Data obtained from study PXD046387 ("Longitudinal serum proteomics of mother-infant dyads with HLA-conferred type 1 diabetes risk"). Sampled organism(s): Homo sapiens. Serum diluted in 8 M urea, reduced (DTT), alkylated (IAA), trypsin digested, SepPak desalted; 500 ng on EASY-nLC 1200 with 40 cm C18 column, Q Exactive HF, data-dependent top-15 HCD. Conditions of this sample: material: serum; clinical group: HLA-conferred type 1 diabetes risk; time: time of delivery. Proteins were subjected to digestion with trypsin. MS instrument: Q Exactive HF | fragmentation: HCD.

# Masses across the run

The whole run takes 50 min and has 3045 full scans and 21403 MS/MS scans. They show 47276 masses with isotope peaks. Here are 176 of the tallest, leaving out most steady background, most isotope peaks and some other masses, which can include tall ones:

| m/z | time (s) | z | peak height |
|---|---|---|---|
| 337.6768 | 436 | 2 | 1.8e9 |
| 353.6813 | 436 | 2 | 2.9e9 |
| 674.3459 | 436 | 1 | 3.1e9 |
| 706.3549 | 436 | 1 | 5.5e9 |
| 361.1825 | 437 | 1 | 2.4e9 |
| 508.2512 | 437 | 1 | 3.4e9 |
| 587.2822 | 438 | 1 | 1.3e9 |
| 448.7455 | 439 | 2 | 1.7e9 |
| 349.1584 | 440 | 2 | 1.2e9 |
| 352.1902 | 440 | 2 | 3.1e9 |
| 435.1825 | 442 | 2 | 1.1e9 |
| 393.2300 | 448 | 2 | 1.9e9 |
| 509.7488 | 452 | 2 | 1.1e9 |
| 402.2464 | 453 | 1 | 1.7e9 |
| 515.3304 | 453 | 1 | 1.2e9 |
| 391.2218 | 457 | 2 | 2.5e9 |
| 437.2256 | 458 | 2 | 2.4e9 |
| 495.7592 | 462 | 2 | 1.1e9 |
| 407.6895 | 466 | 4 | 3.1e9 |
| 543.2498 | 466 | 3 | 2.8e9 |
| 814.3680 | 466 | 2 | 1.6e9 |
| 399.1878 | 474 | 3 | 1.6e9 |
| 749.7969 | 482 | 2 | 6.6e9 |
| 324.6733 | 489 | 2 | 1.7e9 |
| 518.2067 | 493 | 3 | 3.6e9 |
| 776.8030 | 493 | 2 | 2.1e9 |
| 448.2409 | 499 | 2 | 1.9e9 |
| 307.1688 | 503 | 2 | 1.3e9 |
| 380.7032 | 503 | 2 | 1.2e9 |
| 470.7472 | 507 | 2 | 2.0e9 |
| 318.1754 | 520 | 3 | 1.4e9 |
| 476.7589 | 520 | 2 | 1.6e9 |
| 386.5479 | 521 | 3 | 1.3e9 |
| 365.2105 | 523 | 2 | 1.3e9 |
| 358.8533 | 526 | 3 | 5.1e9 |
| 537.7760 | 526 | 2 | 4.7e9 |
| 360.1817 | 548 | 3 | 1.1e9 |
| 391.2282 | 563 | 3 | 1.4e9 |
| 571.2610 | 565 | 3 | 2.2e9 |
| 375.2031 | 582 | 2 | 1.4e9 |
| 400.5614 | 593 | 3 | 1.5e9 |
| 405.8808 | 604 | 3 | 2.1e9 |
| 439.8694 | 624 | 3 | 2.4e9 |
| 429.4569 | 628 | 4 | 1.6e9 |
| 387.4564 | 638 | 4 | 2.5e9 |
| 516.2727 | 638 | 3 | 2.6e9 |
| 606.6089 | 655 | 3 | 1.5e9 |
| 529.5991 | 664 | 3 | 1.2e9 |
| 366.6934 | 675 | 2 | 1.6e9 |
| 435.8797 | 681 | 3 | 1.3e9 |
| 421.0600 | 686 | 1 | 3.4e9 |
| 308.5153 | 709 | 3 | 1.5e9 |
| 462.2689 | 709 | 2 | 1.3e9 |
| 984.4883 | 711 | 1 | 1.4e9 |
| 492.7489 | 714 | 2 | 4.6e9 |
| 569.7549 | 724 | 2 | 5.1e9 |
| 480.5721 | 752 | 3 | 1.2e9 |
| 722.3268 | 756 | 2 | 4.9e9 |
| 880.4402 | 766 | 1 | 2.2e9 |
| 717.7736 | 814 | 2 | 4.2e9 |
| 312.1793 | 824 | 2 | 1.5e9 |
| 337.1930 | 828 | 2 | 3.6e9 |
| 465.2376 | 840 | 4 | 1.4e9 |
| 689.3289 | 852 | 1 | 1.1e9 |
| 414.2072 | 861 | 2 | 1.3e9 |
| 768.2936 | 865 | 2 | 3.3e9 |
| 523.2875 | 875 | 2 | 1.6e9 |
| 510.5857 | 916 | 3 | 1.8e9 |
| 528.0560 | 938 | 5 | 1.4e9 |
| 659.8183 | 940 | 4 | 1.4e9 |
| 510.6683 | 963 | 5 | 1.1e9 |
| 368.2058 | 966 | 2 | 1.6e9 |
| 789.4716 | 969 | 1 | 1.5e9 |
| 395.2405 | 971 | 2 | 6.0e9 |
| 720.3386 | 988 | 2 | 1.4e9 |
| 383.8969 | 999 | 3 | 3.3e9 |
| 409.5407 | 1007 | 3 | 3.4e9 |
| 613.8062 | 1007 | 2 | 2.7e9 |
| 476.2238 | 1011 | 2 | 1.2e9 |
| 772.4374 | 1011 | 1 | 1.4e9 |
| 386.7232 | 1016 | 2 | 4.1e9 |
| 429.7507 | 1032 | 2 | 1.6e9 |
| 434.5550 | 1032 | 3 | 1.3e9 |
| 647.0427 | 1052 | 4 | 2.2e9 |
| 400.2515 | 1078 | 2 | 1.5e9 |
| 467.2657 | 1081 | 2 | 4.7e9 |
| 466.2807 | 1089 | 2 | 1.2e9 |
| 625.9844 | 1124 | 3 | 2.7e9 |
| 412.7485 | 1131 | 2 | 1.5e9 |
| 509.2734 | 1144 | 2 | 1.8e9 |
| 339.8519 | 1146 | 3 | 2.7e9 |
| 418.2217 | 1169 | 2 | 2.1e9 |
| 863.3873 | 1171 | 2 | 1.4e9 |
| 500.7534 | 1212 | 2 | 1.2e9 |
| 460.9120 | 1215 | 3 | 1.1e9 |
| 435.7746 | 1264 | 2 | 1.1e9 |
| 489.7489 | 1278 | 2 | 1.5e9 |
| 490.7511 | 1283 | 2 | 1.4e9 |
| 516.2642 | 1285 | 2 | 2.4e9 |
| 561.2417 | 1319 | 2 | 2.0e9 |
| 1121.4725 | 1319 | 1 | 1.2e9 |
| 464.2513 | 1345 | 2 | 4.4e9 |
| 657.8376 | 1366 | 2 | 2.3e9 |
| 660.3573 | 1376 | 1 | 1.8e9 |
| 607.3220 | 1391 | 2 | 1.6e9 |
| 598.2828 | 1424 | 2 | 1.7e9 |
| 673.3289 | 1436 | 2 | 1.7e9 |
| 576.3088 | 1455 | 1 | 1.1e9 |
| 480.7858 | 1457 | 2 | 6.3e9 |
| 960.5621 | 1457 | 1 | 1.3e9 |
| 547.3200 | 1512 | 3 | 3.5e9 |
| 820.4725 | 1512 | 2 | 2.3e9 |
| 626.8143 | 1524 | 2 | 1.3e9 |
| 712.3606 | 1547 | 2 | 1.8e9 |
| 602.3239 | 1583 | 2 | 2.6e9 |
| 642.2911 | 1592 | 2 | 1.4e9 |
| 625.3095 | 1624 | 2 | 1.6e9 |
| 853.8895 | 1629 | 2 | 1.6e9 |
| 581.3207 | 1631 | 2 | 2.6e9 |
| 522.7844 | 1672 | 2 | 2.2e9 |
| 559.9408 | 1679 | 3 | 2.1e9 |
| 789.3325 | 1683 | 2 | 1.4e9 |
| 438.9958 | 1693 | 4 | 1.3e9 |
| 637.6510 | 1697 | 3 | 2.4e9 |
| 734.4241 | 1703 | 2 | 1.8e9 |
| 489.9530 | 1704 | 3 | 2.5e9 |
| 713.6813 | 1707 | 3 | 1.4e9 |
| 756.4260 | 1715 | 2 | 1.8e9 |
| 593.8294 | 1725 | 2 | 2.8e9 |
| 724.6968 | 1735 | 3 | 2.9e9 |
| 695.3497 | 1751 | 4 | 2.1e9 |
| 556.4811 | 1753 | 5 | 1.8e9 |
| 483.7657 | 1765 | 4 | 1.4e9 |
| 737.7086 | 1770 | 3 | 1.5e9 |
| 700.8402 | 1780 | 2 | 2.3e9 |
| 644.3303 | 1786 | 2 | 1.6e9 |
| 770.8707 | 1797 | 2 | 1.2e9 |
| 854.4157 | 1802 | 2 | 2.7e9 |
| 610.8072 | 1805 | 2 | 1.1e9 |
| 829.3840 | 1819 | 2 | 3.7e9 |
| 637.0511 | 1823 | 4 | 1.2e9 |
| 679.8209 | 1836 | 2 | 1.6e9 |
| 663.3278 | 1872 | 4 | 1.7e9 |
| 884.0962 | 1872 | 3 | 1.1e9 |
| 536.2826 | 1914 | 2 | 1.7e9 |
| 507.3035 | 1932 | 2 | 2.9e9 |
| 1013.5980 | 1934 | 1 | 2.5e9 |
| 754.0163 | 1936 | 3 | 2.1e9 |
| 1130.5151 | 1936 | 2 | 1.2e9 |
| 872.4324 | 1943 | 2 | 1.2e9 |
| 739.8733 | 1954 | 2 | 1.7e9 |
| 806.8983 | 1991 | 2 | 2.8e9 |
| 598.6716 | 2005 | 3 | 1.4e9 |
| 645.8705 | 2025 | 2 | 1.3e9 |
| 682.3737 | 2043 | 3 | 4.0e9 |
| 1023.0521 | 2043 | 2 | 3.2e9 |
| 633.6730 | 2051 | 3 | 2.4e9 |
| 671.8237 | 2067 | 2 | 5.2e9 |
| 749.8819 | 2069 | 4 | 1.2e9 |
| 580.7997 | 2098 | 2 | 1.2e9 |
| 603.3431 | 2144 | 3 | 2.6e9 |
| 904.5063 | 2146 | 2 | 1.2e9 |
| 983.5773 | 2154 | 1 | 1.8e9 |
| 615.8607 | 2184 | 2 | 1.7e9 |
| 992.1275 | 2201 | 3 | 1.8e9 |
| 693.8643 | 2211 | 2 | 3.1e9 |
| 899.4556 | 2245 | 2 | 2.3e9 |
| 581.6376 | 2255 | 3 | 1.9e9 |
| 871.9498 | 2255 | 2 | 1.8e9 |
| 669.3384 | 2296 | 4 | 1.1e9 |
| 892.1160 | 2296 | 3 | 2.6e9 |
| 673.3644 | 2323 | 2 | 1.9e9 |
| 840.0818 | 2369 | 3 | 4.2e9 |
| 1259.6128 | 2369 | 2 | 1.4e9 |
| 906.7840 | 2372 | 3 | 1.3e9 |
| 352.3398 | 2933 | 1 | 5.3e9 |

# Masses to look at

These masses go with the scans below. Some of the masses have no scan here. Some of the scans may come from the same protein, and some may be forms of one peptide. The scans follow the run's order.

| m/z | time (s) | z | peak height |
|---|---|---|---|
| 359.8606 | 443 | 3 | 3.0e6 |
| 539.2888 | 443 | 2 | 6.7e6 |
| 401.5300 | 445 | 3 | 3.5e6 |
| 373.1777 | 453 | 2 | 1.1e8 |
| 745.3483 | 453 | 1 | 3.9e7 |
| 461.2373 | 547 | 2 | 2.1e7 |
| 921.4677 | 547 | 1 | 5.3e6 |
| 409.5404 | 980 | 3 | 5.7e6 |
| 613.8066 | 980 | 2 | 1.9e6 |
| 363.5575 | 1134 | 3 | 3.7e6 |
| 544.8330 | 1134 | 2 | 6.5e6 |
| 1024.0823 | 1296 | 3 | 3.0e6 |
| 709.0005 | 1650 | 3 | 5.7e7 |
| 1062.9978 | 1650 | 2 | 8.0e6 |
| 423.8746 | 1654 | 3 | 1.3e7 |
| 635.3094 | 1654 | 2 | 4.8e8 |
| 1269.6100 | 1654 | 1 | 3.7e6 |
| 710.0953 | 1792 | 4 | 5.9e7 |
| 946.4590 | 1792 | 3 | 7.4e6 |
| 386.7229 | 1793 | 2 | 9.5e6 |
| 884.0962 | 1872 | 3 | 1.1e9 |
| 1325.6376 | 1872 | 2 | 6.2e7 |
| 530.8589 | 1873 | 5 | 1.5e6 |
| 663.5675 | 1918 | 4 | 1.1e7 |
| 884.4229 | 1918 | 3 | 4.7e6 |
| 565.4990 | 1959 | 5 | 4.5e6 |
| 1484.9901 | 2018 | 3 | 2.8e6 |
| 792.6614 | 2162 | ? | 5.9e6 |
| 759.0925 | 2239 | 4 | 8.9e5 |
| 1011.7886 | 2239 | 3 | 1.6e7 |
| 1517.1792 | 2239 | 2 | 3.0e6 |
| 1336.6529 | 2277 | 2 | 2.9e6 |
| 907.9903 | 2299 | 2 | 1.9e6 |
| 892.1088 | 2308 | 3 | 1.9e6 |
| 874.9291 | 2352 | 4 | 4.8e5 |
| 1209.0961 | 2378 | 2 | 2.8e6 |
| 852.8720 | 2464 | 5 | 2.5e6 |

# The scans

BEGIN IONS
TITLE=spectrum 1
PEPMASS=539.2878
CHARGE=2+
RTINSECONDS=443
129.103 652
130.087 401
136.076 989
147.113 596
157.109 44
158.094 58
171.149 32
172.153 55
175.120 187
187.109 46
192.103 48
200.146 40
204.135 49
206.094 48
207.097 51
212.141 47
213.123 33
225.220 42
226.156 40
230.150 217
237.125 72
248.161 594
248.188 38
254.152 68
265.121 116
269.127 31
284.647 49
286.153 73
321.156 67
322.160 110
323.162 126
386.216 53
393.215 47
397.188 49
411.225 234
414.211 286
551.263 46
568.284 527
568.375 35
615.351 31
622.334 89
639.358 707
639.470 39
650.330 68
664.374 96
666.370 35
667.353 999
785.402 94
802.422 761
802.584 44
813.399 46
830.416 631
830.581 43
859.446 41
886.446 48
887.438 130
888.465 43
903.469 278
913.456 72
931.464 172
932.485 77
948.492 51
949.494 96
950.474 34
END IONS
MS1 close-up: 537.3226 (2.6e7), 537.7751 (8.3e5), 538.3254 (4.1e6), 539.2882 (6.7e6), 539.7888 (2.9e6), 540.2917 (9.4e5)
Assignment: REQPGVYTK [high, 99%]
Explained peaks:
147.11 → y1
248.16 → y2
411.23 → y3
664.37 → y6
286.15 → b2
414.21 → b3
568.28 → b5
284.65 → b5^2
667.35 → b6
830.42 → b7
931.46 → b8
129.10 → y1-H2O
130.09 → y1-NH3
230.15 → y2-H2O
393.22 → y3-H2O
269.13 → b2-NH3
397.19 → b3-NH3
551.26 → b5-NH3
650.33 → b6-NH3
813.40 → b7-NH3
913.46 → b8-H2O
386.22 → a3
639.36 → a6
802.42 → a7
903.47 → a8
237.13 → int(YT-CO)
254.15 → int(PGV)
265.12 → int(YT)
136.08 → imm. Y

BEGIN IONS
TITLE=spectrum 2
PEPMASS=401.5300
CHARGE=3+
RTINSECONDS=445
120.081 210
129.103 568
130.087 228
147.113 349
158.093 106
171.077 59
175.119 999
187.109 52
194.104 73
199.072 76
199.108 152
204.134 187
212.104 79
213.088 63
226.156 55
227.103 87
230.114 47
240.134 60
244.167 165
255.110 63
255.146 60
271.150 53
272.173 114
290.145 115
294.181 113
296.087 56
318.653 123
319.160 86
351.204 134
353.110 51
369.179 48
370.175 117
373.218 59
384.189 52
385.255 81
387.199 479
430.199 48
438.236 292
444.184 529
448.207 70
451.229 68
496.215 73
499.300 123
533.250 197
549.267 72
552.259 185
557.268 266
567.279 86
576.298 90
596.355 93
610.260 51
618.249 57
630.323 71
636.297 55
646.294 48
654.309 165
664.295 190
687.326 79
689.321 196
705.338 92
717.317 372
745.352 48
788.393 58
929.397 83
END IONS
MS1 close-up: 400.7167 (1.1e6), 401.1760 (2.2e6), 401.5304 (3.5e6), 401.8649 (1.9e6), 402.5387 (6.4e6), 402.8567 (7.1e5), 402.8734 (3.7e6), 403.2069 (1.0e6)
Assignment: VSN[Deamidated]RDSGVPDR [high, 98%]
Explained peaks:
175.12 → y1
290.15 → y2
387.20 → y3
194.10 → y3^2
630.32 → y6
745.35 → y7
451.23 → y8^2
552.26 → y10^2
187.11 → b2
717.32 → b7
158.09 → y1-NH3
370.18 → y3-NH3
689.32 → a7
369.18 → int(GVPD)

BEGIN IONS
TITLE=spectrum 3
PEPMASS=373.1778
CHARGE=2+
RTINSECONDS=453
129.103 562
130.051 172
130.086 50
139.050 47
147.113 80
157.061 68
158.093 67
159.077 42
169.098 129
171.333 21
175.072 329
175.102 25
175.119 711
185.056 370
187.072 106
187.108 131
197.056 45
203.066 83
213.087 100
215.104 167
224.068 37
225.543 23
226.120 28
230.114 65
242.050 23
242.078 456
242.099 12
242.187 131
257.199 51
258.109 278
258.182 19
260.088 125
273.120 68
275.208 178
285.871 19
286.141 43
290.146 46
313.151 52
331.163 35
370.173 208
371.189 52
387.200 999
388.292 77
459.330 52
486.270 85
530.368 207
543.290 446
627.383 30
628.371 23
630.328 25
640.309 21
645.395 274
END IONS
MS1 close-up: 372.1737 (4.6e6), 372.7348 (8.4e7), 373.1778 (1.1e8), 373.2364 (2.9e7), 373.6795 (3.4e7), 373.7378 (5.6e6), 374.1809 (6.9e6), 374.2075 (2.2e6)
Compared with scan 2, this peptide measures about 457.23 Da lighter. The peaks in common include scan 2's y1, y2, y3 and y6. Shifted by that mass: scan 2's b7 to 260.09 (b3 here).
Assignment: DSGVPDR [high, 99%]
Explained peaks:
175.12 → y1
290.15 → y2
387.20 → y3
486.27 → y4
543.29 → y5
630.33 → y6
203.07 → b2
260.09 → b3
158.09 → y1-NH3
273.12 → y2-NH3
370.17 → y3-NH3
185.06 → b2-H2O
242.08 → b3-H2O
175.07 → a2
213.09 → int(PD)

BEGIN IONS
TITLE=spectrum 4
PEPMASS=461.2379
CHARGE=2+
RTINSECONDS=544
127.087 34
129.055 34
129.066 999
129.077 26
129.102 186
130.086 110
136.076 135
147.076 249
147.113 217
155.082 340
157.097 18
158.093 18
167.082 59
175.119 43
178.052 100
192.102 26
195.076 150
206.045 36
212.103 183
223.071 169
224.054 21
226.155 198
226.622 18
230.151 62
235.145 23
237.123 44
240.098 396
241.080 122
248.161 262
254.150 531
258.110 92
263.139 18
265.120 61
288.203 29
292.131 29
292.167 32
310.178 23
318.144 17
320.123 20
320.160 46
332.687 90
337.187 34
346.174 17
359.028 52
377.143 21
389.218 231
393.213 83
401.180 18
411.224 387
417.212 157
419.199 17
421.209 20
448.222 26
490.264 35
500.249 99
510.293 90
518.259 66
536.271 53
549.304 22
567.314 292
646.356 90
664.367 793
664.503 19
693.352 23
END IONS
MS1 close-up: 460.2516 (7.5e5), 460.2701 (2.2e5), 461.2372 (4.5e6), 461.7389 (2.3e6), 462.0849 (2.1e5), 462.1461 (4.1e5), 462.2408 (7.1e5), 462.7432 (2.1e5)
Relative to scan 1, the neutral mass is about 156.10 Da lighter. Recurring here: that scan's y1, y2, y3 and y6. Shifted by that mass: that scan's b3 to 258.11 (b2 here).
Assignment: EQPGVYTK [high, 98%]
Explained peaks:
147.11 → y1
248.16 → y2
411.22 → y3
510.29 → y4
567.31 → y5
664.37 → y6
332.69 → y6^2
258.11 → b2
129.10 → y1-H2O
130.09 → y1-NH3
230.15 → y2-H2O
393.21 → y3-H2O
549.30 → y5-H2O
646.36 → y6-H2O
240.10 → b2-H2O
241.08 → b2-NH3
127.09 → int(PG-CO)
155.08 → int(PG)
157.10 → int(GV)
235.15 → int(VY-CO)
237.12 → int(YT-CO)
254.15 → int(PGV)
263.14 → int(VY)
265.12 → int(YT)
320.16 → int(GVY)
417.21 → int(PGVY)
421.21 → int(GVYT)
518.26 → int(PGVYT)
136.08 → imm. Y

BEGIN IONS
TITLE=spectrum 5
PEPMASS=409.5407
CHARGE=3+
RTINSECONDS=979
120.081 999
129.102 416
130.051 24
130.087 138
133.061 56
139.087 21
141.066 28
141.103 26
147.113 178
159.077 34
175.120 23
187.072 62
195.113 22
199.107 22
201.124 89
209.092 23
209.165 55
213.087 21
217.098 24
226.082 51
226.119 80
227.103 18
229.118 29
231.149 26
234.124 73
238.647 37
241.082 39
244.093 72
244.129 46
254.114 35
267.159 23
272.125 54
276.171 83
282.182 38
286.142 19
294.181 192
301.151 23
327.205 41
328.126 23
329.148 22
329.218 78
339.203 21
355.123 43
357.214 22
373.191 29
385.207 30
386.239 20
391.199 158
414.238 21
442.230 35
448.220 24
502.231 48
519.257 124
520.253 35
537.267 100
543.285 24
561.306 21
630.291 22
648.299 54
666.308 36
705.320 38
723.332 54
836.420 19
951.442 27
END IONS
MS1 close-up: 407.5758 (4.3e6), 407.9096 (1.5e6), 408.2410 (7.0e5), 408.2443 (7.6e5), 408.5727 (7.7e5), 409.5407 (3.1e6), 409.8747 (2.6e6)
Assignment: FKDLGEENFK [high, 99%]
Explained peaks:
147.11 → y1
294.18 → y2
537.27 → y4
666.31 → y5
723.33 → y6
836.42 → y7
951.44 → y8
276.17 → b2
391.20 → b3
561.31 → b5
129.10 → y1-H2O
130.09 → y1-NH3
519.26 → y4-H2O
648.30 → y5-H2O
705.32 → y6-H2O
373.19 → b3-H2O
244.13 → b4-NH3^2
159.08 → int(GE-CO)
187.07 → int(GE)
201.12 → int(DL-CO)
226.08 → int(EN-H2O)
229.12 → int(DL)
244.09 → int(EN)
286.14 → int(DLG)
357.21 → int(KDL)
414.24 → int(KDLG)
120.08 → imm. F

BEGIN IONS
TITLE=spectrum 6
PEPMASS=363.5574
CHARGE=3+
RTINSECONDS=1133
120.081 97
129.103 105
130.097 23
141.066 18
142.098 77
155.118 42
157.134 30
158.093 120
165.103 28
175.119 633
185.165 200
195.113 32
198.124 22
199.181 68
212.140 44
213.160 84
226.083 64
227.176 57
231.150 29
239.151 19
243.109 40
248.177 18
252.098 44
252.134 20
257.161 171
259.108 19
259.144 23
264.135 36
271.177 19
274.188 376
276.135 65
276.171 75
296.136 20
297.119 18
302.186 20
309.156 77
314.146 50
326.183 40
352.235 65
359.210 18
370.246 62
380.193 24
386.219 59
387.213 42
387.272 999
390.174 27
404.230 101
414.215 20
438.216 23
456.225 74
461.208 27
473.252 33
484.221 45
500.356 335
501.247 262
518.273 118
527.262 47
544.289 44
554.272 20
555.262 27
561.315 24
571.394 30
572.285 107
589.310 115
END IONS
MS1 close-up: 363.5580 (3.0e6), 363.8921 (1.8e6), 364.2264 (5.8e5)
Assignment: KFQNALLVR [high, 99%]
Explained peaks:
175.12 → y1
274.19 → y2
387.27 → y3
500.36 → y4
571.39 → y5
276.17 → b2
404.23 → b3
518.27 → b4
589.31 → b5
158.09 → y1-NH3
257.16 → y2-NH3
370.25 → y3-NH3
259.14 → b2-NH3
386.22 → b3-H2O
501.25 → b4-NH3
572.29 → b5-NH3
248.18 → a2
561.32 → a5
185.17 → int(LV-CO)
199.18 → int(LL-CO)
213.16 → int(LV)
227.18 → int(LL)
243.11 → int(QN)
276.14 → int(FQ)
314.15 → int(QNA)
120.08 → imm. F

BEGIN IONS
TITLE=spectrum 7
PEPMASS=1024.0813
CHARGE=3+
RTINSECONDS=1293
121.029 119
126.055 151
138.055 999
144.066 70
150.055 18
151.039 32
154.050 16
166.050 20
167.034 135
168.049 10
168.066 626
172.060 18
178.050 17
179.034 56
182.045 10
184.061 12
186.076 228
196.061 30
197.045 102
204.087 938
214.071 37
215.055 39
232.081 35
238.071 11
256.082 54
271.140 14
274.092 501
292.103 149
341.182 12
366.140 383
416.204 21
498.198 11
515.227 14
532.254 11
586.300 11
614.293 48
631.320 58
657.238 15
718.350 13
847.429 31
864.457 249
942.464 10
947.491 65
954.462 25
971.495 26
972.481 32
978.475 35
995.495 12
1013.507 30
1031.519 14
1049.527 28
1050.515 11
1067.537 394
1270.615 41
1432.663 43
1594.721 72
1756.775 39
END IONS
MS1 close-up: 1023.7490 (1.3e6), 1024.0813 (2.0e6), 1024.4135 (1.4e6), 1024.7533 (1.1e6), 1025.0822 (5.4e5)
Assignment: GVNFN[Glycan:HexNAc4Hex5NeuAc2]VSK picked at isotope +1 [fairly high, 90%]
Explained peaks:
271.14 → b3
532.25 → b5
631.32 → b6
718.35 → b7
515.23 → b5-NH3
614.29 → b6-NH3
138.06 → HexNAc fragment oxonium
144.07 → HexNAc fragment oxonium
168.07 → HexNAc-2H2O oxonium
186.08 → HexNAc-H2O oxonium
204.09 → HexNAc oxonium
274.09 → NeuAc-H2O oxonium
292.10 → NeuAc oxonium
366.14 → HexHexNAc oxonium
657.24 → HexHexNAcNeuAc oxonium
864.46 → Y0
1067.54 → Y1
1270.62 → Y2
1432.66 → Y3
1594.72 → Y4
1756.78 → Y5

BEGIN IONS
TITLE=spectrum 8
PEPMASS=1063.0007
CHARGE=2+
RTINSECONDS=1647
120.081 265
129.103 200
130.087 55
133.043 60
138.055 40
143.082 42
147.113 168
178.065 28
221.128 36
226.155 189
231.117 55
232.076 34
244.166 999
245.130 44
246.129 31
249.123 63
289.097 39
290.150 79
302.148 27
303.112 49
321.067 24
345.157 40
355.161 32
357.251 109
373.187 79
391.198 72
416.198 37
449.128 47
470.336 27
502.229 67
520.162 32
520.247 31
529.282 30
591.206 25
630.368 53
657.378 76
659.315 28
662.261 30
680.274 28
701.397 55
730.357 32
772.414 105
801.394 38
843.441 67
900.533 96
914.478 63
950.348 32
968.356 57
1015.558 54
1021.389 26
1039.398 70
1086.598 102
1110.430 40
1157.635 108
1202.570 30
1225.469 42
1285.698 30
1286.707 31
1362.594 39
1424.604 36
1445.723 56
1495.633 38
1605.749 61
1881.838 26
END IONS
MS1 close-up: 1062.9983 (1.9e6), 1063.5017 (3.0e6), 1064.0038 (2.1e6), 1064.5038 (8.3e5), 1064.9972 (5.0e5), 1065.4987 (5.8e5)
Assignment: AAFTEC[Carbamidomethyl]C[Carbamidomethyl]QAADKAAC[Carbamidomethyl]LLPK [high, 99%]
Explained peaks:
147.11 → y1
244.17 → y2
357.25 → y3
470.34 → y4
630.37 → y5
701.40 → y6
900.53 → y8
1015.56 → y9
1086.60 → y10
1157.64 → y11
1285.70 → y12
1445.72 → y13
1605.75 → y14
143.08 → b2
290.15 → b3
391.20 → b4
520.25 → b5
680.27 → b6
968.36 → b8
1039.40 → b9
1110.43 → b10
1225.47 → b11
1424.60 → b13
1495.63 → b14
1881.84 → b17
129.10 → y1-H2O
130.09 → y1-NH3
226.16 → y2-H2O
373.19 → b4-H2O
502.23 → b5-H2O
662.26 → b6-H2O
950.35 → b8-H2O
1021.39 → b9-H2O
221.13 → int(FT-CO)
232.08 → int(AC[Carbamidomethyl])
249.12 → int(FT)
289.10 → int(C[Carbamidomethyl]Q)
303.11 → int(AAC[Carbamidomethyl])
321.07 → int(C[Carbamidomethyl]C[Carbamidomethyl])
345.16 → int(AC[Carbamidomethyl]L)
416.20 → int(AAC[Carbamidomethyl]L)
449.13 → int(C[Carbamidomethyl]C[Carbamidomethyl]Q)
520.16 → int(C[Carbamidomethyl]C[Carbamidomethyl]QA)
120.08 → imm. F
133.04 → imm. C(cam)
1286.71 → y12+i

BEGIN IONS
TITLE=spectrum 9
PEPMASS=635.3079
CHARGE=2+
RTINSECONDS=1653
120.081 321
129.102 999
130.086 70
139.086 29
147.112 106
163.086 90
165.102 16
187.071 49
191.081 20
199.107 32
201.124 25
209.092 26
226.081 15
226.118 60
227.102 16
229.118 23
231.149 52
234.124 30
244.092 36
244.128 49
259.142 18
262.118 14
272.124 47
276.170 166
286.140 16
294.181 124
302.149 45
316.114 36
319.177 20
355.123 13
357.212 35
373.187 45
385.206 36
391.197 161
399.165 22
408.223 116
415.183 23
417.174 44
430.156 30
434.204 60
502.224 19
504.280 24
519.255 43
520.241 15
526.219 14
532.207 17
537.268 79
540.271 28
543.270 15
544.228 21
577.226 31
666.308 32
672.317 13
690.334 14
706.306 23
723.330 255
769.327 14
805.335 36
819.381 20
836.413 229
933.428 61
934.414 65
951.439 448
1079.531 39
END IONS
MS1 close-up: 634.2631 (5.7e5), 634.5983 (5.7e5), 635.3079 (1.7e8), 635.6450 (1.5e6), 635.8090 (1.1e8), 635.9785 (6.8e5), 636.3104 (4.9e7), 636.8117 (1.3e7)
Against scan 5, the neutral mass is about 43.00 Da heavier. The peaks in common include scan 5's y1, y2, y4, y5, y6, y7 and y8. Moved by the same mass: that scan's b2 to 319.18, b3 to 434.20.
Assignment: [Carbamyl]-FKDLGEENFK [fairly high, 90%]
Explained peaks:
147.11 → y1
294.18 → y2
408.22 → y3
537.27 → y4
666.31 → y5
723.33 → y6
836.41 → y7
951.44 → y8
1079.53 → y9
540.27 → y9^2
191.08 → b1
319.18 → b2
434.20 → b3
129.10 → y1-H2O
130.09 → y1-NH3
276.17 → y2-H2O
391.20 → y3-NH3
519.26 → y4-H2O
520.24 → y4-NH3
706.31 → y6-NH3
819.38 → y7-NH3
933.43 → y8-H2O
934.41 → y8-NH3
302.15 → b2-NH3
417.17 → b3-NH3
163.09 → a1
187.07 → int(GE)
201.12 → int(DL-CO)
226.08 → int(EN-H2O)
229.12 → int(DL)
234.12 → int(NF-CO)
244.09 → int(EN)
244.13 → int(KD)
262.12 → int(NF)
286.14 → int(DLG)
316.11 → int(GEE)
357.21 → int(KDL)
415.18 → int(DLGE)
430.16 → int(GEEN)
120.08 → imm. F

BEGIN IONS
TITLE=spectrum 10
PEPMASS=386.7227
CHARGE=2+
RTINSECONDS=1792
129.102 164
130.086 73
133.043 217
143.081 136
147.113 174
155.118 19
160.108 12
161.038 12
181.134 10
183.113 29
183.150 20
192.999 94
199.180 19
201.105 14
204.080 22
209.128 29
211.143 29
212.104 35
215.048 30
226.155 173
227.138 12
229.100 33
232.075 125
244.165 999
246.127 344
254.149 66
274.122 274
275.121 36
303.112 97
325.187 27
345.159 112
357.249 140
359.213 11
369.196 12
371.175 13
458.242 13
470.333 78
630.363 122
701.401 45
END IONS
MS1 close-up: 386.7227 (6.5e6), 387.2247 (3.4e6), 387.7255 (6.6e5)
Against scan 8, the neutral mass is about 1352.56 Da lighter. Recurring here: scan 8's b2, y1, y2, y3, y4, y5 and y6.
Assignment: AAC[Carbamidomethyl]LLPK [high, 99%]
Explained peaks:
147.11 → y1
244.17 → y2
357.25 → y3
470.33 → y4
630.36 → y5
701.40 → y6
143.08 → b2
303.11 → b3
129.10 → y1-H2O
130.09 → y1-NH3
226.16 → y2-H2O
227.14 → y2-NH3
183.15 → int(LP-CO)
204.08 → int(AC[Carbamidomethyl]-CO)
211.14 → int(LP)
232.08 → int(AC[Carbamidomethyl])
246.13 → int(C[Carbamidomethyl]L-CO)
274.12 → int(C[Carbamidomethyl]L)
345.16 → int(AC[Carbamidomethyl]L)
458.24 → int(AC[Carbamidomethyl]LL)
133.04 → imm. C(cam)

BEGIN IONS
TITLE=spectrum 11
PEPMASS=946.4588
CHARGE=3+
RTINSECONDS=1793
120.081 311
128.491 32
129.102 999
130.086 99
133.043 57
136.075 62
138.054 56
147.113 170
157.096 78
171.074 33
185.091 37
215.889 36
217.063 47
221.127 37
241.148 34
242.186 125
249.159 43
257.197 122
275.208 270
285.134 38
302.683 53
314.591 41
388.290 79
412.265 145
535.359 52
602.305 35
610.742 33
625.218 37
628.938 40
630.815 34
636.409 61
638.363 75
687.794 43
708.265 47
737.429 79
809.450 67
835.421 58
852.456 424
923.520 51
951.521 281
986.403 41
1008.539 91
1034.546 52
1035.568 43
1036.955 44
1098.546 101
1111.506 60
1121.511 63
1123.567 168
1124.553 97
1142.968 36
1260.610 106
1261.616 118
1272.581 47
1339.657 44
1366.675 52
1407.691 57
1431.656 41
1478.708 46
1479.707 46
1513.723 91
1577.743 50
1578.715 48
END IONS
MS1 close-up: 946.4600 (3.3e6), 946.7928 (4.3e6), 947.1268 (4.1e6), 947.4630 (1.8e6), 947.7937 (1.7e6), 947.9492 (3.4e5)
Assignment: [Carbamyl]-LVRPEVDVM[Oxidation]C[Carbamidomethyl]TAFHDNEETFLKK [fairly high, 90%]
Explained peaks:
147.11 → y1
275.21 → y2
388.29 → y3
535.36 → y4
636.41 → y5
1008.54 → y8
1123.57 → y9
1260.61 → y10
630.82 → y10^2
1407.69 → y11
1478.71 → y12
157.10 → b1
412.27 → b3
638.36 → b5
737.43 → b6
852.46 → b7
951.52 → b8
1098.55 → b9
1577.74 → b13
1036.96 → b17^2
130.09 → y1-NH3
257.20 → y2-H2O
835.42 → b7-NH3
1366.68 → b12-CH4SO
129.10 → a1
242.19 → int(LK)
285.13 → int(FH)
120.08 → imm. F
133.04 → imm. C(cam)
1261.62 → y10+i
1479.71 → y12+i

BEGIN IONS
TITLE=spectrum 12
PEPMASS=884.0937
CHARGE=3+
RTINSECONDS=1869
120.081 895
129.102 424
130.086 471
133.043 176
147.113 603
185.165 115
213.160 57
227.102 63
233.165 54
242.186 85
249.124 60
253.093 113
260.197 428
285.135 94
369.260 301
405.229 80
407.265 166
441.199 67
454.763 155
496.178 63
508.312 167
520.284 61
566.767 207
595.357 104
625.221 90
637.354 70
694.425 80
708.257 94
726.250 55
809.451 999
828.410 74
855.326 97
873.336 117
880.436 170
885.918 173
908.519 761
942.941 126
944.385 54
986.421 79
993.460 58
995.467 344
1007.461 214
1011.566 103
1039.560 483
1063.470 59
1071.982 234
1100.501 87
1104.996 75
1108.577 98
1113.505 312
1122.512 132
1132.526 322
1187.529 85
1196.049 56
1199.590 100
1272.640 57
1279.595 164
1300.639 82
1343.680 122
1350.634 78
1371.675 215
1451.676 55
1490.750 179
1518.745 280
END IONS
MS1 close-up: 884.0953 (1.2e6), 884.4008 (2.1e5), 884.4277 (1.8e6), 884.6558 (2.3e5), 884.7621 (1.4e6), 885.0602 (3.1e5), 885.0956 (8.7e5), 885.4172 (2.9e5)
Assignment: LVRPEVDVMC[Carbamidomethyl]TAFHDNEETFLK [high, 99%]
Explained peaks:
147.11 → y1
260.20 → y2
407.27 → y3
508.31 → y4
637.35 → y5
880.44 → y7
995.47 → y8
1132.53 → y9
566.77 → y9^2
1279.60 → y10
1350.63 → y11
1451.68 → y12
213.16 → b2
369.26 → b3
595.36 → b5
694.43 → b6
809.45 → b7
405.23 → b7^2
908.52 → b8
454.76 → b8^2
1039.56 → b9
520.28 → b9^2
1199.59 → b10
1300.64 → b11
1371.68 → b12
1518.75 → b13
828.41 → b14^2
885.92 → b15^2
942.94 → b16^2
1007.46 → b17^2
1071.98 → b18^2
1122.51 → b19^2
1196.05 → b20^2
129.10 → y1-H2O
130.09 → y1-NH3
242.19 → y2-H2O
1063.47 → b18-NH3^2
1113.51 → b19-H2O^2
1187.53 → b20-NH3^2
185.17 → a2
1011.57 → a9
1272.64 → a11
1343.68 → a12
1490.75 → a13
227.10 → int(PE)
249.12 → int(TF)
253.09 → int(HD)
285.14 → int(FH)
441.20 → int(PEVD)
496.18 → int(HDNE)
120.08 → imm. F
133.04 → imm. C(cam)

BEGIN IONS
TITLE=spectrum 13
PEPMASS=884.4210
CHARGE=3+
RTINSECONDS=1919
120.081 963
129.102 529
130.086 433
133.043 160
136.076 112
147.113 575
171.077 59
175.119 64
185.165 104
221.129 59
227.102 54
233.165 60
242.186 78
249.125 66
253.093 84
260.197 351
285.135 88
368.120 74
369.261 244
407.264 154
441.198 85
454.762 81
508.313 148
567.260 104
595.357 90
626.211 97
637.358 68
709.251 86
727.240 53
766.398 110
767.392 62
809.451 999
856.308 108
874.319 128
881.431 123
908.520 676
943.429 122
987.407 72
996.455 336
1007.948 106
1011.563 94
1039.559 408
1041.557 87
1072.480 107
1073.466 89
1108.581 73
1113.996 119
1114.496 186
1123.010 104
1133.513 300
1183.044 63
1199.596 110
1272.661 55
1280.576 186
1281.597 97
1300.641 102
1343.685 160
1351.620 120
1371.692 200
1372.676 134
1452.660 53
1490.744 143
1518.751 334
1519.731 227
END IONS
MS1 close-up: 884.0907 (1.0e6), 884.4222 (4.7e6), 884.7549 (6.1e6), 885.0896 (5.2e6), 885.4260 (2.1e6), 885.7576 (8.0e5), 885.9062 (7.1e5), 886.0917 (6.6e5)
Relative to scan 12, the neutral mass is about 0.98 Da heavier. Shared peaks include that scan's b11, b12, b13, y1, y2, y3, y4 and y5. Shifted by that mass, divided by the ion's charge: that scan's b16^2 to 943.43, b17^2 to 1007.95, b18^2 to 1072.48, b19^2 to 1123.01, y7 to 881.43.
Assignment: LVRPEVDVMC[Carbamidomethyl]TAFHDN[Deamidated]EETFLK [high, 99%]
Explained peaks:
147.11 → y1
260.20 → y2
407.26 → y3
508.31 → y4
637.36 → y5
766.40 → y6
881.43 → y7
996.46 → y8
1133.51 → y9
567.26 → y9^2
1280.58 → y10
1351.62 → y11
1452.66 → y12
369.26 → b3
595.36 → b5
809.45 → b7
908.52 → b8
454.76 → b8^2
1039.56 → b9
1199.60 → b10
1300.64 → b11
1371.69 → b12
1518.75 → b13
943.43 → b16^2
1007.95 → b17^2
1072.48 → b18^2
1123.01 → b19^2
129.10 → y1-H2O
130.09 → y1-NH3
242.19 → y2-H2O
1114.00 → b19-H2O^2
1114.50 → b19-NH3^2
185.17 → a2
1011.56 → a9
1343.69 → a12
1490.74 → a13
221.13 → int(TF-CO)
227.10 → int(PE)
249.13 → int(TF)
253.09 → int(HD)
285.14 → int(FH)
368.12 → int(HDN[Deamidated])
441.20 → int(PEVD)
120.08 → imm. F
133.04 → imm. C(cam)

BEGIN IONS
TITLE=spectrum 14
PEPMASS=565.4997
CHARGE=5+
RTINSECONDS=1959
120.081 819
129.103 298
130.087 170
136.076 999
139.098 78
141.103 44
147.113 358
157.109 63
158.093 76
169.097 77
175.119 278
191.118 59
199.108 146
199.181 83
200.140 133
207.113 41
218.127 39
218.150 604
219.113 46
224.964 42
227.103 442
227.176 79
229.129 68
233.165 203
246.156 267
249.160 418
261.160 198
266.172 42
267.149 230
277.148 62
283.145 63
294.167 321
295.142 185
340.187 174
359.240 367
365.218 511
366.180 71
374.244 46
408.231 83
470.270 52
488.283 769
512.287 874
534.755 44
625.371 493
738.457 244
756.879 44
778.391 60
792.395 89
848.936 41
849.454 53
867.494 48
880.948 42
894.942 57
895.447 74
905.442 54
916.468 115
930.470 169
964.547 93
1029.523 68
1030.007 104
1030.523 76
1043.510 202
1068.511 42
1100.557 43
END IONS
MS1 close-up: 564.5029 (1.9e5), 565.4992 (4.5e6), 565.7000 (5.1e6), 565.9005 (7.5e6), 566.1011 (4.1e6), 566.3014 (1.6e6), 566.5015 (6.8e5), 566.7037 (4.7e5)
Assignment: YLYEIARRH[Oxidation]PYFYAPELLFFAK [very low, 20%]; YLYEIARRHP[Oxidation]YFYAPELLFFAK [very low, 15%]
Explained peaks for the leading candidate:
147.11 → y1
218.15 → y2
365.22 → y3
512.29 → y4
625.37 → y5
738.46 → y6
867.49 → y7
964.55 → y8
894.94 → b13^2
930.47 → b14^2
1043.51 → b16^2
129.10 → y1-H2O
130.09 → y1-NH3
200.14 → y2-H2O
249.16 → a2
141.10 → int(AP-CO)
169.10 → int(AP)
191.12 → int(FA-CO)
199.11 → int(PE-CO)
199.18 → int(LL-CO)
219.11 → int(FA)
227.10 → int(PE)
227.18 → int(LL)
233.17 → int(LF-CO)
261.16 → int(LF)
267.15 → int(FF-CO)
295.14 → int(FF)
340.19 → int(PEL)
366.18 → int(FFA)
374.24 → int(LLF)
408.23 → int(LFF)
470.27 → int(EIAR)
120.08 → imm. F
136.08 → imm. Y
895.45 → b13^2+i

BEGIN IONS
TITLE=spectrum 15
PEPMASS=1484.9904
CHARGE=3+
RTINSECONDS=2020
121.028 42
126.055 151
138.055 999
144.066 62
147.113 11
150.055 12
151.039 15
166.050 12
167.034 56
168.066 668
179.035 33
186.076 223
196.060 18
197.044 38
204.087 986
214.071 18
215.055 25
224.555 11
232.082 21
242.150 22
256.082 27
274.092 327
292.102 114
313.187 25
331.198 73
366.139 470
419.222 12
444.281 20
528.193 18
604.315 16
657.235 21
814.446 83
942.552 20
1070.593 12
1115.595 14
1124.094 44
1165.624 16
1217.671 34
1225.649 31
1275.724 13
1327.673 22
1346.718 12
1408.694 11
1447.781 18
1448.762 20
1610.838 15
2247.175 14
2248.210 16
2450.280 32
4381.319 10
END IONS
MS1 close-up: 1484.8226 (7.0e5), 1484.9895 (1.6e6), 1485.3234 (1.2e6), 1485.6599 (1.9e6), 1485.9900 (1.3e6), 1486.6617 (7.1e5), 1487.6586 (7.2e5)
Assignment: LQAPLN[Glycan:HexNAc4Hex5NeuAc2]YTEFQKPIC[Carbamidomethyl]LPSK picked at isotope +1 [fairly high, 90%]
Explained peaks:
147.11 → y1
331.20 → y3
444.28 → y4
604.32 → y5
814.45 → y7
942.55 → y8
1070.59 → y9
1217.67 → y10
1346.72 → y11
1447.78 → y12
1610.84 → y13
242.15 → b2
313.19 → b3
138.06 → HexNAc fragment oxonium
144.07 → HexNAc fragment oxonium
168.07 → HexNAc-2H2O oxonium
186.08 → HexNAc-H2O oxonium
204.09 → HexNAc oxonium
274.09 → NeuAc-H2O oxonium
292.10 → NeuAc oxonium
366.14 → HexHexNAc oxonium
528.19 → Hex2HexNAc oxonium
657.24 → HexHexNAcNeuAc oxonium
1124.09 → Y0^2
1225.65 → Y1^2
2247.18 → Y0
2450.28 → Y1

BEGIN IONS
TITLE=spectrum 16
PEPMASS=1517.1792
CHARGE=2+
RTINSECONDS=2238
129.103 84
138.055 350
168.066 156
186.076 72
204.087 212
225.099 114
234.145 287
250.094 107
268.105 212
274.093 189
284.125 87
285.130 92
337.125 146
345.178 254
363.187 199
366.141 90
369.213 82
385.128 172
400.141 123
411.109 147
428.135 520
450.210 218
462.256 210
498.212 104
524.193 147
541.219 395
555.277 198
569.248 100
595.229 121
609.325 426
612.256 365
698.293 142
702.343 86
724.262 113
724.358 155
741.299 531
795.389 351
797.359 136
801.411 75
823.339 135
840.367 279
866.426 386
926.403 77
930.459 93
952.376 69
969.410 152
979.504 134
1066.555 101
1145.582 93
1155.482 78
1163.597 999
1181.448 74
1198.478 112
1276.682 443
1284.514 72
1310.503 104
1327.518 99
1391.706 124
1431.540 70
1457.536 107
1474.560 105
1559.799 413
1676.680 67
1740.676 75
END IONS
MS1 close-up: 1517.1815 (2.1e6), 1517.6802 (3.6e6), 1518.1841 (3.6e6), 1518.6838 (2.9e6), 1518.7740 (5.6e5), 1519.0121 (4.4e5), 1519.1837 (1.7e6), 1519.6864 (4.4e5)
Assignment: [Carbamyl]-SHC[Carbamidomethyl]IAEVENDEM[Oxidation]PADLPSLAADFVESK [fairly high, 90%]
Explained peaks:
234.15 → y2
363.19 → y3
462.26 → y4
609.33 → y5
724.36 → y6
795.39 → y7
866.43 → y8
979.50 → y9
1163.60 → y11
1276.68 → y12
1391.71 → y13
1559.80 → y15
268.11 → b2
428.14 → b3
541.22 → b4
612.26 → b5
741.30 → b6
840.37 → b7
969.41 → b8
1198.48 → b10
1327.52 → b11
1474.56 → b12
129.10 → y1-H2O
345.18 → y3-H2O
1145.58 → y11-H2O
250.09 → b2-H2O
1181.45 → b10-NH3
1310.50 → b11-NH3
1457.54 → b12-NH3
400.14 → a3
284.13 → int(PAD)
369.21 → int(PSLA)
555.28 → int(PSLAAD)

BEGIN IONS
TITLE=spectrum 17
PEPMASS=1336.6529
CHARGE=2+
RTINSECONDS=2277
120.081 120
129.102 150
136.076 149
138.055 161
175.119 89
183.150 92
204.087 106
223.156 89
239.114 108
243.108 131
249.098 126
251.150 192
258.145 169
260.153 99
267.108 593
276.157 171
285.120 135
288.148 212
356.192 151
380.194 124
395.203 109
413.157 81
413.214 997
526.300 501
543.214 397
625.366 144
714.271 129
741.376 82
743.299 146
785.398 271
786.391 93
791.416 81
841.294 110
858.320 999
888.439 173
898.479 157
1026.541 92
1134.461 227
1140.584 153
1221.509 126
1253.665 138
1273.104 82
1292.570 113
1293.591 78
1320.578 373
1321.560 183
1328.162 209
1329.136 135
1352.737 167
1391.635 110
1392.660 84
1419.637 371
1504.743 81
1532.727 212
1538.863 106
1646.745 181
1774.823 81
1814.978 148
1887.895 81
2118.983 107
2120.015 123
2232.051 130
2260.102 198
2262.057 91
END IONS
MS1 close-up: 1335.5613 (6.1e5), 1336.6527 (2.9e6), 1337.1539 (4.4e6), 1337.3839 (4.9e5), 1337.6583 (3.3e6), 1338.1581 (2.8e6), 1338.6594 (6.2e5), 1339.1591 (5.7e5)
Assignment: RM[Oxidation]PC[Carbamidomethyl]AE[Dehydrated]DYLSVVLNQLC[Carbamidomethyl]VLHEK [low, 50%]; RMP[Oxidation]C[Carbamidomethyl]AE[Dehydrated]DYLSVVLNQLC[Carbamidomethyl]VLHEK [very low, 20%]; RM[Oxidation]PC[Carbamidomethyl]AED[Dehydrated]YLSVVLNQLC[Carbamidomethyl]VLHEK [very low, 10%]
Explained peaks for the leading candidate:
276.16 → y2
413.21 → y3
526.30 → y4
625.37 → y5
785.40 → y6
898.48 → y7
1026.54 → y8
1140.58 → y9
1253.67 → y10
1352.74 → y11
1538.86 → y13
1814.98 → y15
743.30 → b6
858.32 → b7
1134.46 → b9
1221.51 → b10
1320.58 → b11
1419.64 → b12
1532.73 → b13
1646.75 → b14
1774.82 → b15
1887.90 → b16
2260.10 → b19
129.10 → y1-H2O
258.15 → y2-H2O
395.20 → y3-H2O
543.21 → b4-H2O
841.29 → b7-NH3
1292.57 → a11
1328.16 → p-NH3^2
223.16 → int(LH-CO)
239.11 → int(HE-CO)
243.11 → int(NQ)
249.10 → int(HE-H2O)
251.15 → int(LH)
267.11 → int(HE)
356.19 → int(LNQ)
380.19 → int(LHE)
136.08 → imm. Y

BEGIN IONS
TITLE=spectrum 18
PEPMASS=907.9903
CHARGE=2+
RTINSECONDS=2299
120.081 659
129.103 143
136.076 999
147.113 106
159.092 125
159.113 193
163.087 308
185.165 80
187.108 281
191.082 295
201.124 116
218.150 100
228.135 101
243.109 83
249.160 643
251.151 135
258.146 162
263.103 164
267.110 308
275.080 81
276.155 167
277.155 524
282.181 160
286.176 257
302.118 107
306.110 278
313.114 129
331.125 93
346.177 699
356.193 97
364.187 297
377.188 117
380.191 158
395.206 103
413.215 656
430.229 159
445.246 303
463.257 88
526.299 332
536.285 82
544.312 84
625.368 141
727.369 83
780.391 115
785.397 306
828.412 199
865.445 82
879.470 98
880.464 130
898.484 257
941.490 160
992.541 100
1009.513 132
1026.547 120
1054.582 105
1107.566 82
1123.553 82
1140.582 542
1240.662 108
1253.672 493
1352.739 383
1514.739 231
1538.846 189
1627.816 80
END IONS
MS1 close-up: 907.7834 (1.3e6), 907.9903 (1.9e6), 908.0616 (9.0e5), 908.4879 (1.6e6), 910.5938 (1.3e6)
Assignment: YLSVVLNQLC[Carbamidomethyl]VLHEK [fairly high, 90%]
Explained peaks:
147.11 → y1
276.16 → y2
413.22 → y3
526.30 → y4
625.37 → y5
785.40 → y6
898.48 → y7
1026.55 → y8
1140.58 → y9
1253.67 → y10
1352.74 → y11
1538.85 → y13
277.16 → b2
364.19 → b3
463.26 → b4
129.10 → y1-H2O
258.15 → y2-H2O
395.21 → y3-H2O
880.46 → y7-H2O
1009.51 → y8-NH3
1123.55 → y9-NH3
346.18 → b3-H2O
445.25 → b4-H2O
544.31 → b5-H2O
249.16 → a2
159.11 → int(SV-CO)
187.11 → int(SV)
201.12 → int(LS)
228.14 → int(LN)
243.11 → int(NQ)
251.15 → int(LH)
267.11 → int(HE)
286.18 → int(SVV)
356.19 → int(LNQ)
380.19 → int(LHE)
136.08 → imm. Y

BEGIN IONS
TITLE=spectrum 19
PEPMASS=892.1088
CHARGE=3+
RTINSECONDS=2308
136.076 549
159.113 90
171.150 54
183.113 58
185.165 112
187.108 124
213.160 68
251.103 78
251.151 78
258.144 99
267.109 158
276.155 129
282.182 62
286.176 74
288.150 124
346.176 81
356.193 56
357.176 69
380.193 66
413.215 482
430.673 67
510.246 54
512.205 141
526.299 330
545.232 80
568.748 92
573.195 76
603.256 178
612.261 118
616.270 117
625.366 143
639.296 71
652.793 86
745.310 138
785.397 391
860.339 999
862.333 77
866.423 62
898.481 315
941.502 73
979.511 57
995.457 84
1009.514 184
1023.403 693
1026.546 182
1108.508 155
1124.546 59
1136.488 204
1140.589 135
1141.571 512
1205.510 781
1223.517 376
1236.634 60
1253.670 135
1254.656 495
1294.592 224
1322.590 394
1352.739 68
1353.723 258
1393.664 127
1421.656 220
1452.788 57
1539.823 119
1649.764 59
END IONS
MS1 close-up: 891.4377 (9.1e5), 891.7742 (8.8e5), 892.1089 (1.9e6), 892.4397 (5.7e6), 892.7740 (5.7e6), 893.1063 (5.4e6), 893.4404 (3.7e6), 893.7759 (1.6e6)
Against scan 18, this peptide measures about 859.34 Da heavier. Recurring here: that scan's y4, y5, y6, y7, y8, y9, y10 and y11. Moved by the same mass: that scan's b2 to 1136.49 (b9 here), b3 to 1223.52 (b10 here), b4 to 1322.59 (b11 here).
Assignment: RMPC[Carbamidomethyl]AEDYLSVVLNQLC[Carbamidomethyl]VLHEK [high, 99%]
Explained peaks:
276.16 → y2
413.22 → y3
526.30 → y4
625.37 → y5
785.40 → y6
898.48 → y7
1026.55 → y8
1140.59 → y9
1253.67 → y10
1352.74 → y11
288.15 → b2
545.23 → b4
616.27 → b5
745.31 → b6
860.34 → b7
430.67 → b7^2
1023.40 → b8
512.21 → b8^2
1136.49 → b9
568.75 → b9^2
1223.52 → b10
612.26 → b10^2
1322.59 → b11
1421.66 → b12
258.14 → y2-H2O
1009.51 → y8-NH3
1236.63 → y10-NH3
1205.51 → b10-H2O
603.26 → b10-H2O^2
652.79 → b11-H2O^2
1294.59 → a11
1393.66 → a12
159.11 → int(SV-CO)
185.17 → int(VL-CO)
187.11 → int(SV)
213.16 → int(VL)
251.15 → int(LH)
267.11 → int(HE)
286.18 → int(SVV)
356.19 → int(LNQ)
380.19 → int(LHE)
510.25 → int(C[Carbamidomethyl]VLH)
573.20 → int(PC[Carbamidomethyl]AED)
136.08 → imm. Y

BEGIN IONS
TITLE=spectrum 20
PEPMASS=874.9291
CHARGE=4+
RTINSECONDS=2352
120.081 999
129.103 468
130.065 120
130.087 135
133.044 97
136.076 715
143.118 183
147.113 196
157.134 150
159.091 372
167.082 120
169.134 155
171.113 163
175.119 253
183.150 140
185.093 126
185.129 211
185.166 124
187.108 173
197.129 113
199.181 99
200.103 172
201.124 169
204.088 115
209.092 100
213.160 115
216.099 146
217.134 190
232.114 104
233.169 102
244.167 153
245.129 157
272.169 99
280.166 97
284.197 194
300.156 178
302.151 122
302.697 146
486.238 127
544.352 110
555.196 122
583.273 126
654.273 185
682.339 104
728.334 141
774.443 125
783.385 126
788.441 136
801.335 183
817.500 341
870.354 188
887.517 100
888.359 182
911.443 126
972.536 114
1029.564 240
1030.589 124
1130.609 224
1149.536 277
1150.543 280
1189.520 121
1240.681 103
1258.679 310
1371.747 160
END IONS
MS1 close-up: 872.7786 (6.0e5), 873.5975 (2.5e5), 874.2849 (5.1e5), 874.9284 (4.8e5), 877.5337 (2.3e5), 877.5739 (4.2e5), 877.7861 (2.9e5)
Assignment: HDGNMVFSPFGMSLAMTGLMLGATGPTETQIKR picked at isotope +1 [fairly high, 90%]
Explained peaks:
175.12 → y1
544.35 → y4
774.44 → y6
972.54 → y8
1029.56 → y9
1130.61 → y10
1258.68 → y12
1371.75 → y13
555.20 → b5
654.27 → b6
801.34 → b7
888.36 → b8
1189.52 → b11
1240.68 → y12-H2O
870.35 → b8-H2O
302.15 → int(PFG)
120.08 → imm. F

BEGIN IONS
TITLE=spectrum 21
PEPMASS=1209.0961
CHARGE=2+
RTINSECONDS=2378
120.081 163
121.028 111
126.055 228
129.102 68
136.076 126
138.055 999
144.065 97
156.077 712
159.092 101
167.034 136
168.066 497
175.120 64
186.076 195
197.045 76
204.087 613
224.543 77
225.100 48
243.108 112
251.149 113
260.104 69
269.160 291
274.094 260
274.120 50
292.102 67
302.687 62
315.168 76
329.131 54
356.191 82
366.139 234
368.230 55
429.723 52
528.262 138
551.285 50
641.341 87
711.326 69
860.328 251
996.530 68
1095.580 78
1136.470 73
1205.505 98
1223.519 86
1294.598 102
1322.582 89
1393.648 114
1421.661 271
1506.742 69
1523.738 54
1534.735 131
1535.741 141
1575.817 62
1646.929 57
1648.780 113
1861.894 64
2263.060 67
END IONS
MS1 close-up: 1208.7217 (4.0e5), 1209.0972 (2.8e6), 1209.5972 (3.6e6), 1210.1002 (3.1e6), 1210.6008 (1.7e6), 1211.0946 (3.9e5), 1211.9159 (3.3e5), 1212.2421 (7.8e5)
Relative to scan 19, the neutral mass is about 257.13 Da lighter. Recurring here: scan 19's b7, b9, b10, b11 and b12. Shifted by that mass: that scan's y5 to 368.23 (y3 here), y6 to 528.26 (y4 here), y7 to 641.34 (y5 here), y10 to 996.53 (y8 here).
Assignment: RMPC[Carbamidomethyl]AEDYLSVVLNQLC[Carbamidomethyl]VLH [high, 99%]
Explained peaks:
156.08 → y1
269.16 → y2
368.23 → y3
528.26 → y4
641.34 → y5
996.53 → y8
1095.58 → y9
860.33 → b7
1136.47 → b9
1223.52 → b10
1322.58 → b11
1421.66 → b12
711.33 → b12^2
1534.74 → b13
1648.78 → b14
251.15 → y2-H2O
1205.51 → b10-H2O
1393.65 → a12
1506.74 → a13
356.19 → int(LNQ)
136.08 → imm. Y
1535.74 → b13+i

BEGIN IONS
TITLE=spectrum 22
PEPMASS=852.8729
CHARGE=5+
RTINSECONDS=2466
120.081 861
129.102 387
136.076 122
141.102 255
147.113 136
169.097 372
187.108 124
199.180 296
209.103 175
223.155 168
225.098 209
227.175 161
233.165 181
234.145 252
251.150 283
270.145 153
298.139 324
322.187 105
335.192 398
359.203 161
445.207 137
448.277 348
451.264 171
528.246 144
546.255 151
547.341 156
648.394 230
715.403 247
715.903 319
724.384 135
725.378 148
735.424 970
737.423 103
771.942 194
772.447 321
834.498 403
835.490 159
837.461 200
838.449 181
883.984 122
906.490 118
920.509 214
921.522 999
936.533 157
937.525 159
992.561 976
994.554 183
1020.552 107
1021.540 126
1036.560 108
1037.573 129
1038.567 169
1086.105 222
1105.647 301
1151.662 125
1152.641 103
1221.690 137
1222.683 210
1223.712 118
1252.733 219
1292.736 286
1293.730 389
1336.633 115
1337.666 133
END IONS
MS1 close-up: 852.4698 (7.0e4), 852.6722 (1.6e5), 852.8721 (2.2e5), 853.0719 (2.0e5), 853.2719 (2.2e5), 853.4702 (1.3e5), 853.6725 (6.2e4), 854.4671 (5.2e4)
Assignment: no confident match
Part of the spectrum fits: LLSHC[Carbamidomethyl]LLVTLAAHLPAEFTPAVHASLDKFLASVSTVLTSK/5 at m/z 852.47, with y1 147.11, b2 227.18, y2 234.15, y3 335.19, y4 448.28, b4 451.26, y5 547.34, y6 648.39, b6 724.38, y7 735.42, y8 834.50, b7 837.46, y9 921.52, b8 936.53, y10 992.56, y11 1105.65, b12 1292.74

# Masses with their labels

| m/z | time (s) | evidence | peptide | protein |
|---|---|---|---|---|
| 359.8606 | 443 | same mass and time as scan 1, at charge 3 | REQPGVYTK | KLKB1 |
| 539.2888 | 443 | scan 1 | REQPGVYTK | KLKB1 |
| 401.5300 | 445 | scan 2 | VSN[Deamidated]RDSGVPDR | IGKV2-30 |
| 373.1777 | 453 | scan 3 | DSGVPDR | IGKV2-30 (or a close relative) |
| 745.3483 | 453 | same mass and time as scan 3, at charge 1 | DSGVPDR | IGKV2-30 (or a close relative) |
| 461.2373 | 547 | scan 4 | EQPGVYTK | KLKB1 |
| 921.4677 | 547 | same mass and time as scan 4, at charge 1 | EQPGVYTK | KLKB1 |
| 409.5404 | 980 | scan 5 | FKDLGEENFK | ALB |
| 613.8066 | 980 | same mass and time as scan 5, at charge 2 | FKDLGEENFK | ALB |
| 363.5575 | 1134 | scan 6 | KFQNALLVR | ALB |
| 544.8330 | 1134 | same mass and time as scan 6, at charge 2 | KFQNALLVR | ALB |
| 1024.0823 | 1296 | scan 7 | GVNFN[Glycan:HexNAc4Hex5NeuAc2]VSK picked at isotope +1 | KLKB1 |
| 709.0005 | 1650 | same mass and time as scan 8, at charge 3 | AAFTEC[Carbamidomethyl]C[Carbamidomethyl]QAADKAAC[Carbamidomethyl]LLPK | ALB |
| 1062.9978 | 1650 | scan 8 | AAFTEC[Carbamidomethyl]C[Carbamidomethyl]QAADKAAC[Carbamidomethyl]LLPK | ALB |
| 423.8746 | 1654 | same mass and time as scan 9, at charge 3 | [Carbamyl]-FKDLGEENFK | ALB |
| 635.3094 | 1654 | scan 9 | [Carbamyl]-FKDLGEENFK | ALB |
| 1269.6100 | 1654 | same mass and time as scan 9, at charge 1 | [Carbamyl]-FKDLGEENFK | ALB |
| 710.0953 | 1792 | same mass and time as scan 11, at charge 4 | [Carbamyl]-LVRPEVDVM[Oxidation]C[Carbamidomethyl]TAFHDNEETFLKK | ALB |
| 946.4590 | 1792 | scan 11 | [Carbamyl]-LVRPEVDVM[Oxidation]C[Carbamidomethyl]TAFHDNEETFLKK | ALB |
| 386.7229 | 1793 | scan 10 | AAC[Carbamidomethyl]LLPK | ALB |
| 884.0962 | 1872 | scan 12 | LVRPEVDVMC[Carbamidomethyl]TAFHDNEETFLK | ALB |
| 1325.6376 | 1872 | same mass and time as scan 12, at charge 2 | LVRPEVDVMC[Carbamidomethyl]TAFHDNEETFLK | ALB |
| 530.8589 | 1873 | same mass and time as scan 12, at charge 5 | LVRPEVDVMC[Carbamidomethyl]TAFHDNEETFLK | ALB |
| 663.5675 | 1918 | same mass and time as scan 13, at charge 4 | LVRPEVDVMC[Carbamidomethyl]TAFHDN[Deamidated]EETFLK | ALB |
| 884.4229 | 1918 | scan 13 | LVRPEVDVMC[Carbamidomethyl]TAFHDN[Deamidated]EETFLK | ALB |
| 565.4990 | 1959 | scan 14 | YLYEIARRH[Oxidation]PYFYAPELLFFAK (only a guess) | ALB, if the peptide is right |
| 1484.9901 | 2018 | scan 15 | LQAPLN[Glycan:HexNAc4Hex5NeuAc2]YTEFQKPIC[Carbamidomethyl]LPSK picked at isotope +1 | KLKB1 |
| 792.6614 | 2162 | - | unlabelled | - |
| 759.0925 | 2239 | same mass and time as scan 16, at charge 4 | [Carbamyl]-SHC[Carbamidomethyl]IAEVENDEM[Oxidation]PADLPSLAADFVESK | ALB |
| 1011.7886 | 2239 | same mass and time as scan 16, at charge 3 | [Carbamyl]-SHC[Carbamidomethyl]IAEVENDEM[Oxidation]PADLPSLAADFVESK | ALB |
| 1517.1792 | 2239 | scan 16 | [Carbamyl]-SHC[Carbamidomethyl]IAEVENDEM[Oxidation]PADLPSLAADFVESK | ALB |
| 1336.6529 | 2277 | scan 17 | RM[Oxidation]PC[Carbamidomethyl]AE[Dehydrated]DYLSVVLNQLC[Carbamidomethyl]VLHEK (site uncertain) | ALB |
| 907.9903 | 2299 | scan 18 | YLSVVLNQLC[Carbamidomethyl]VLHEK | ALB |
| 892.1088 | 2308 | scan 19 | RMPC[Carbamidomethyl]AEDYLSVVLNQLC[Carbamidomethyl]VLHEK | ALB |
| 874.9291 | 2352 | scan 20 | HDGNMVFSPFGMSLAMTGLMLGATGPTETQIKR picked at isotope +1 | SERPINA10 |
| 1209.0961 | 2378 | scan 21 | RMPC[Carbamidomethyl]AEDYLSVVLNQLC[Carbamidomethyl]VLH | ALB |
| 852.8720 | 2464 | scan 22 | unlabelled | - |

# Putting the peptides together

- Scans 1, 4, 7 and 15: 4 peptides of Plasma kallikrein (KLKB1, P03952). These scans cover residues 123-130, 489-507 and 605-613 of its 638 residues.
- Scans 2 and 3: 2 peptides of Immunoglobulin kappa variable 2-30 (IGKV2-30, P06310). These scans cover residues 76-86 of its 120 residues. 1 of the peptides could also come from a close relative.
- Scans 5, 6, 8, 9, 10, 11, 12, 13, 16, 17, 18, 19 and 21: 10 peptides of Albumin (ALB, P02768). These scans cover residues 35-44, 139-161, 187-205, 311-337, 426-434 and 469-490 of its 609 residues. Scan 14 may belong here too.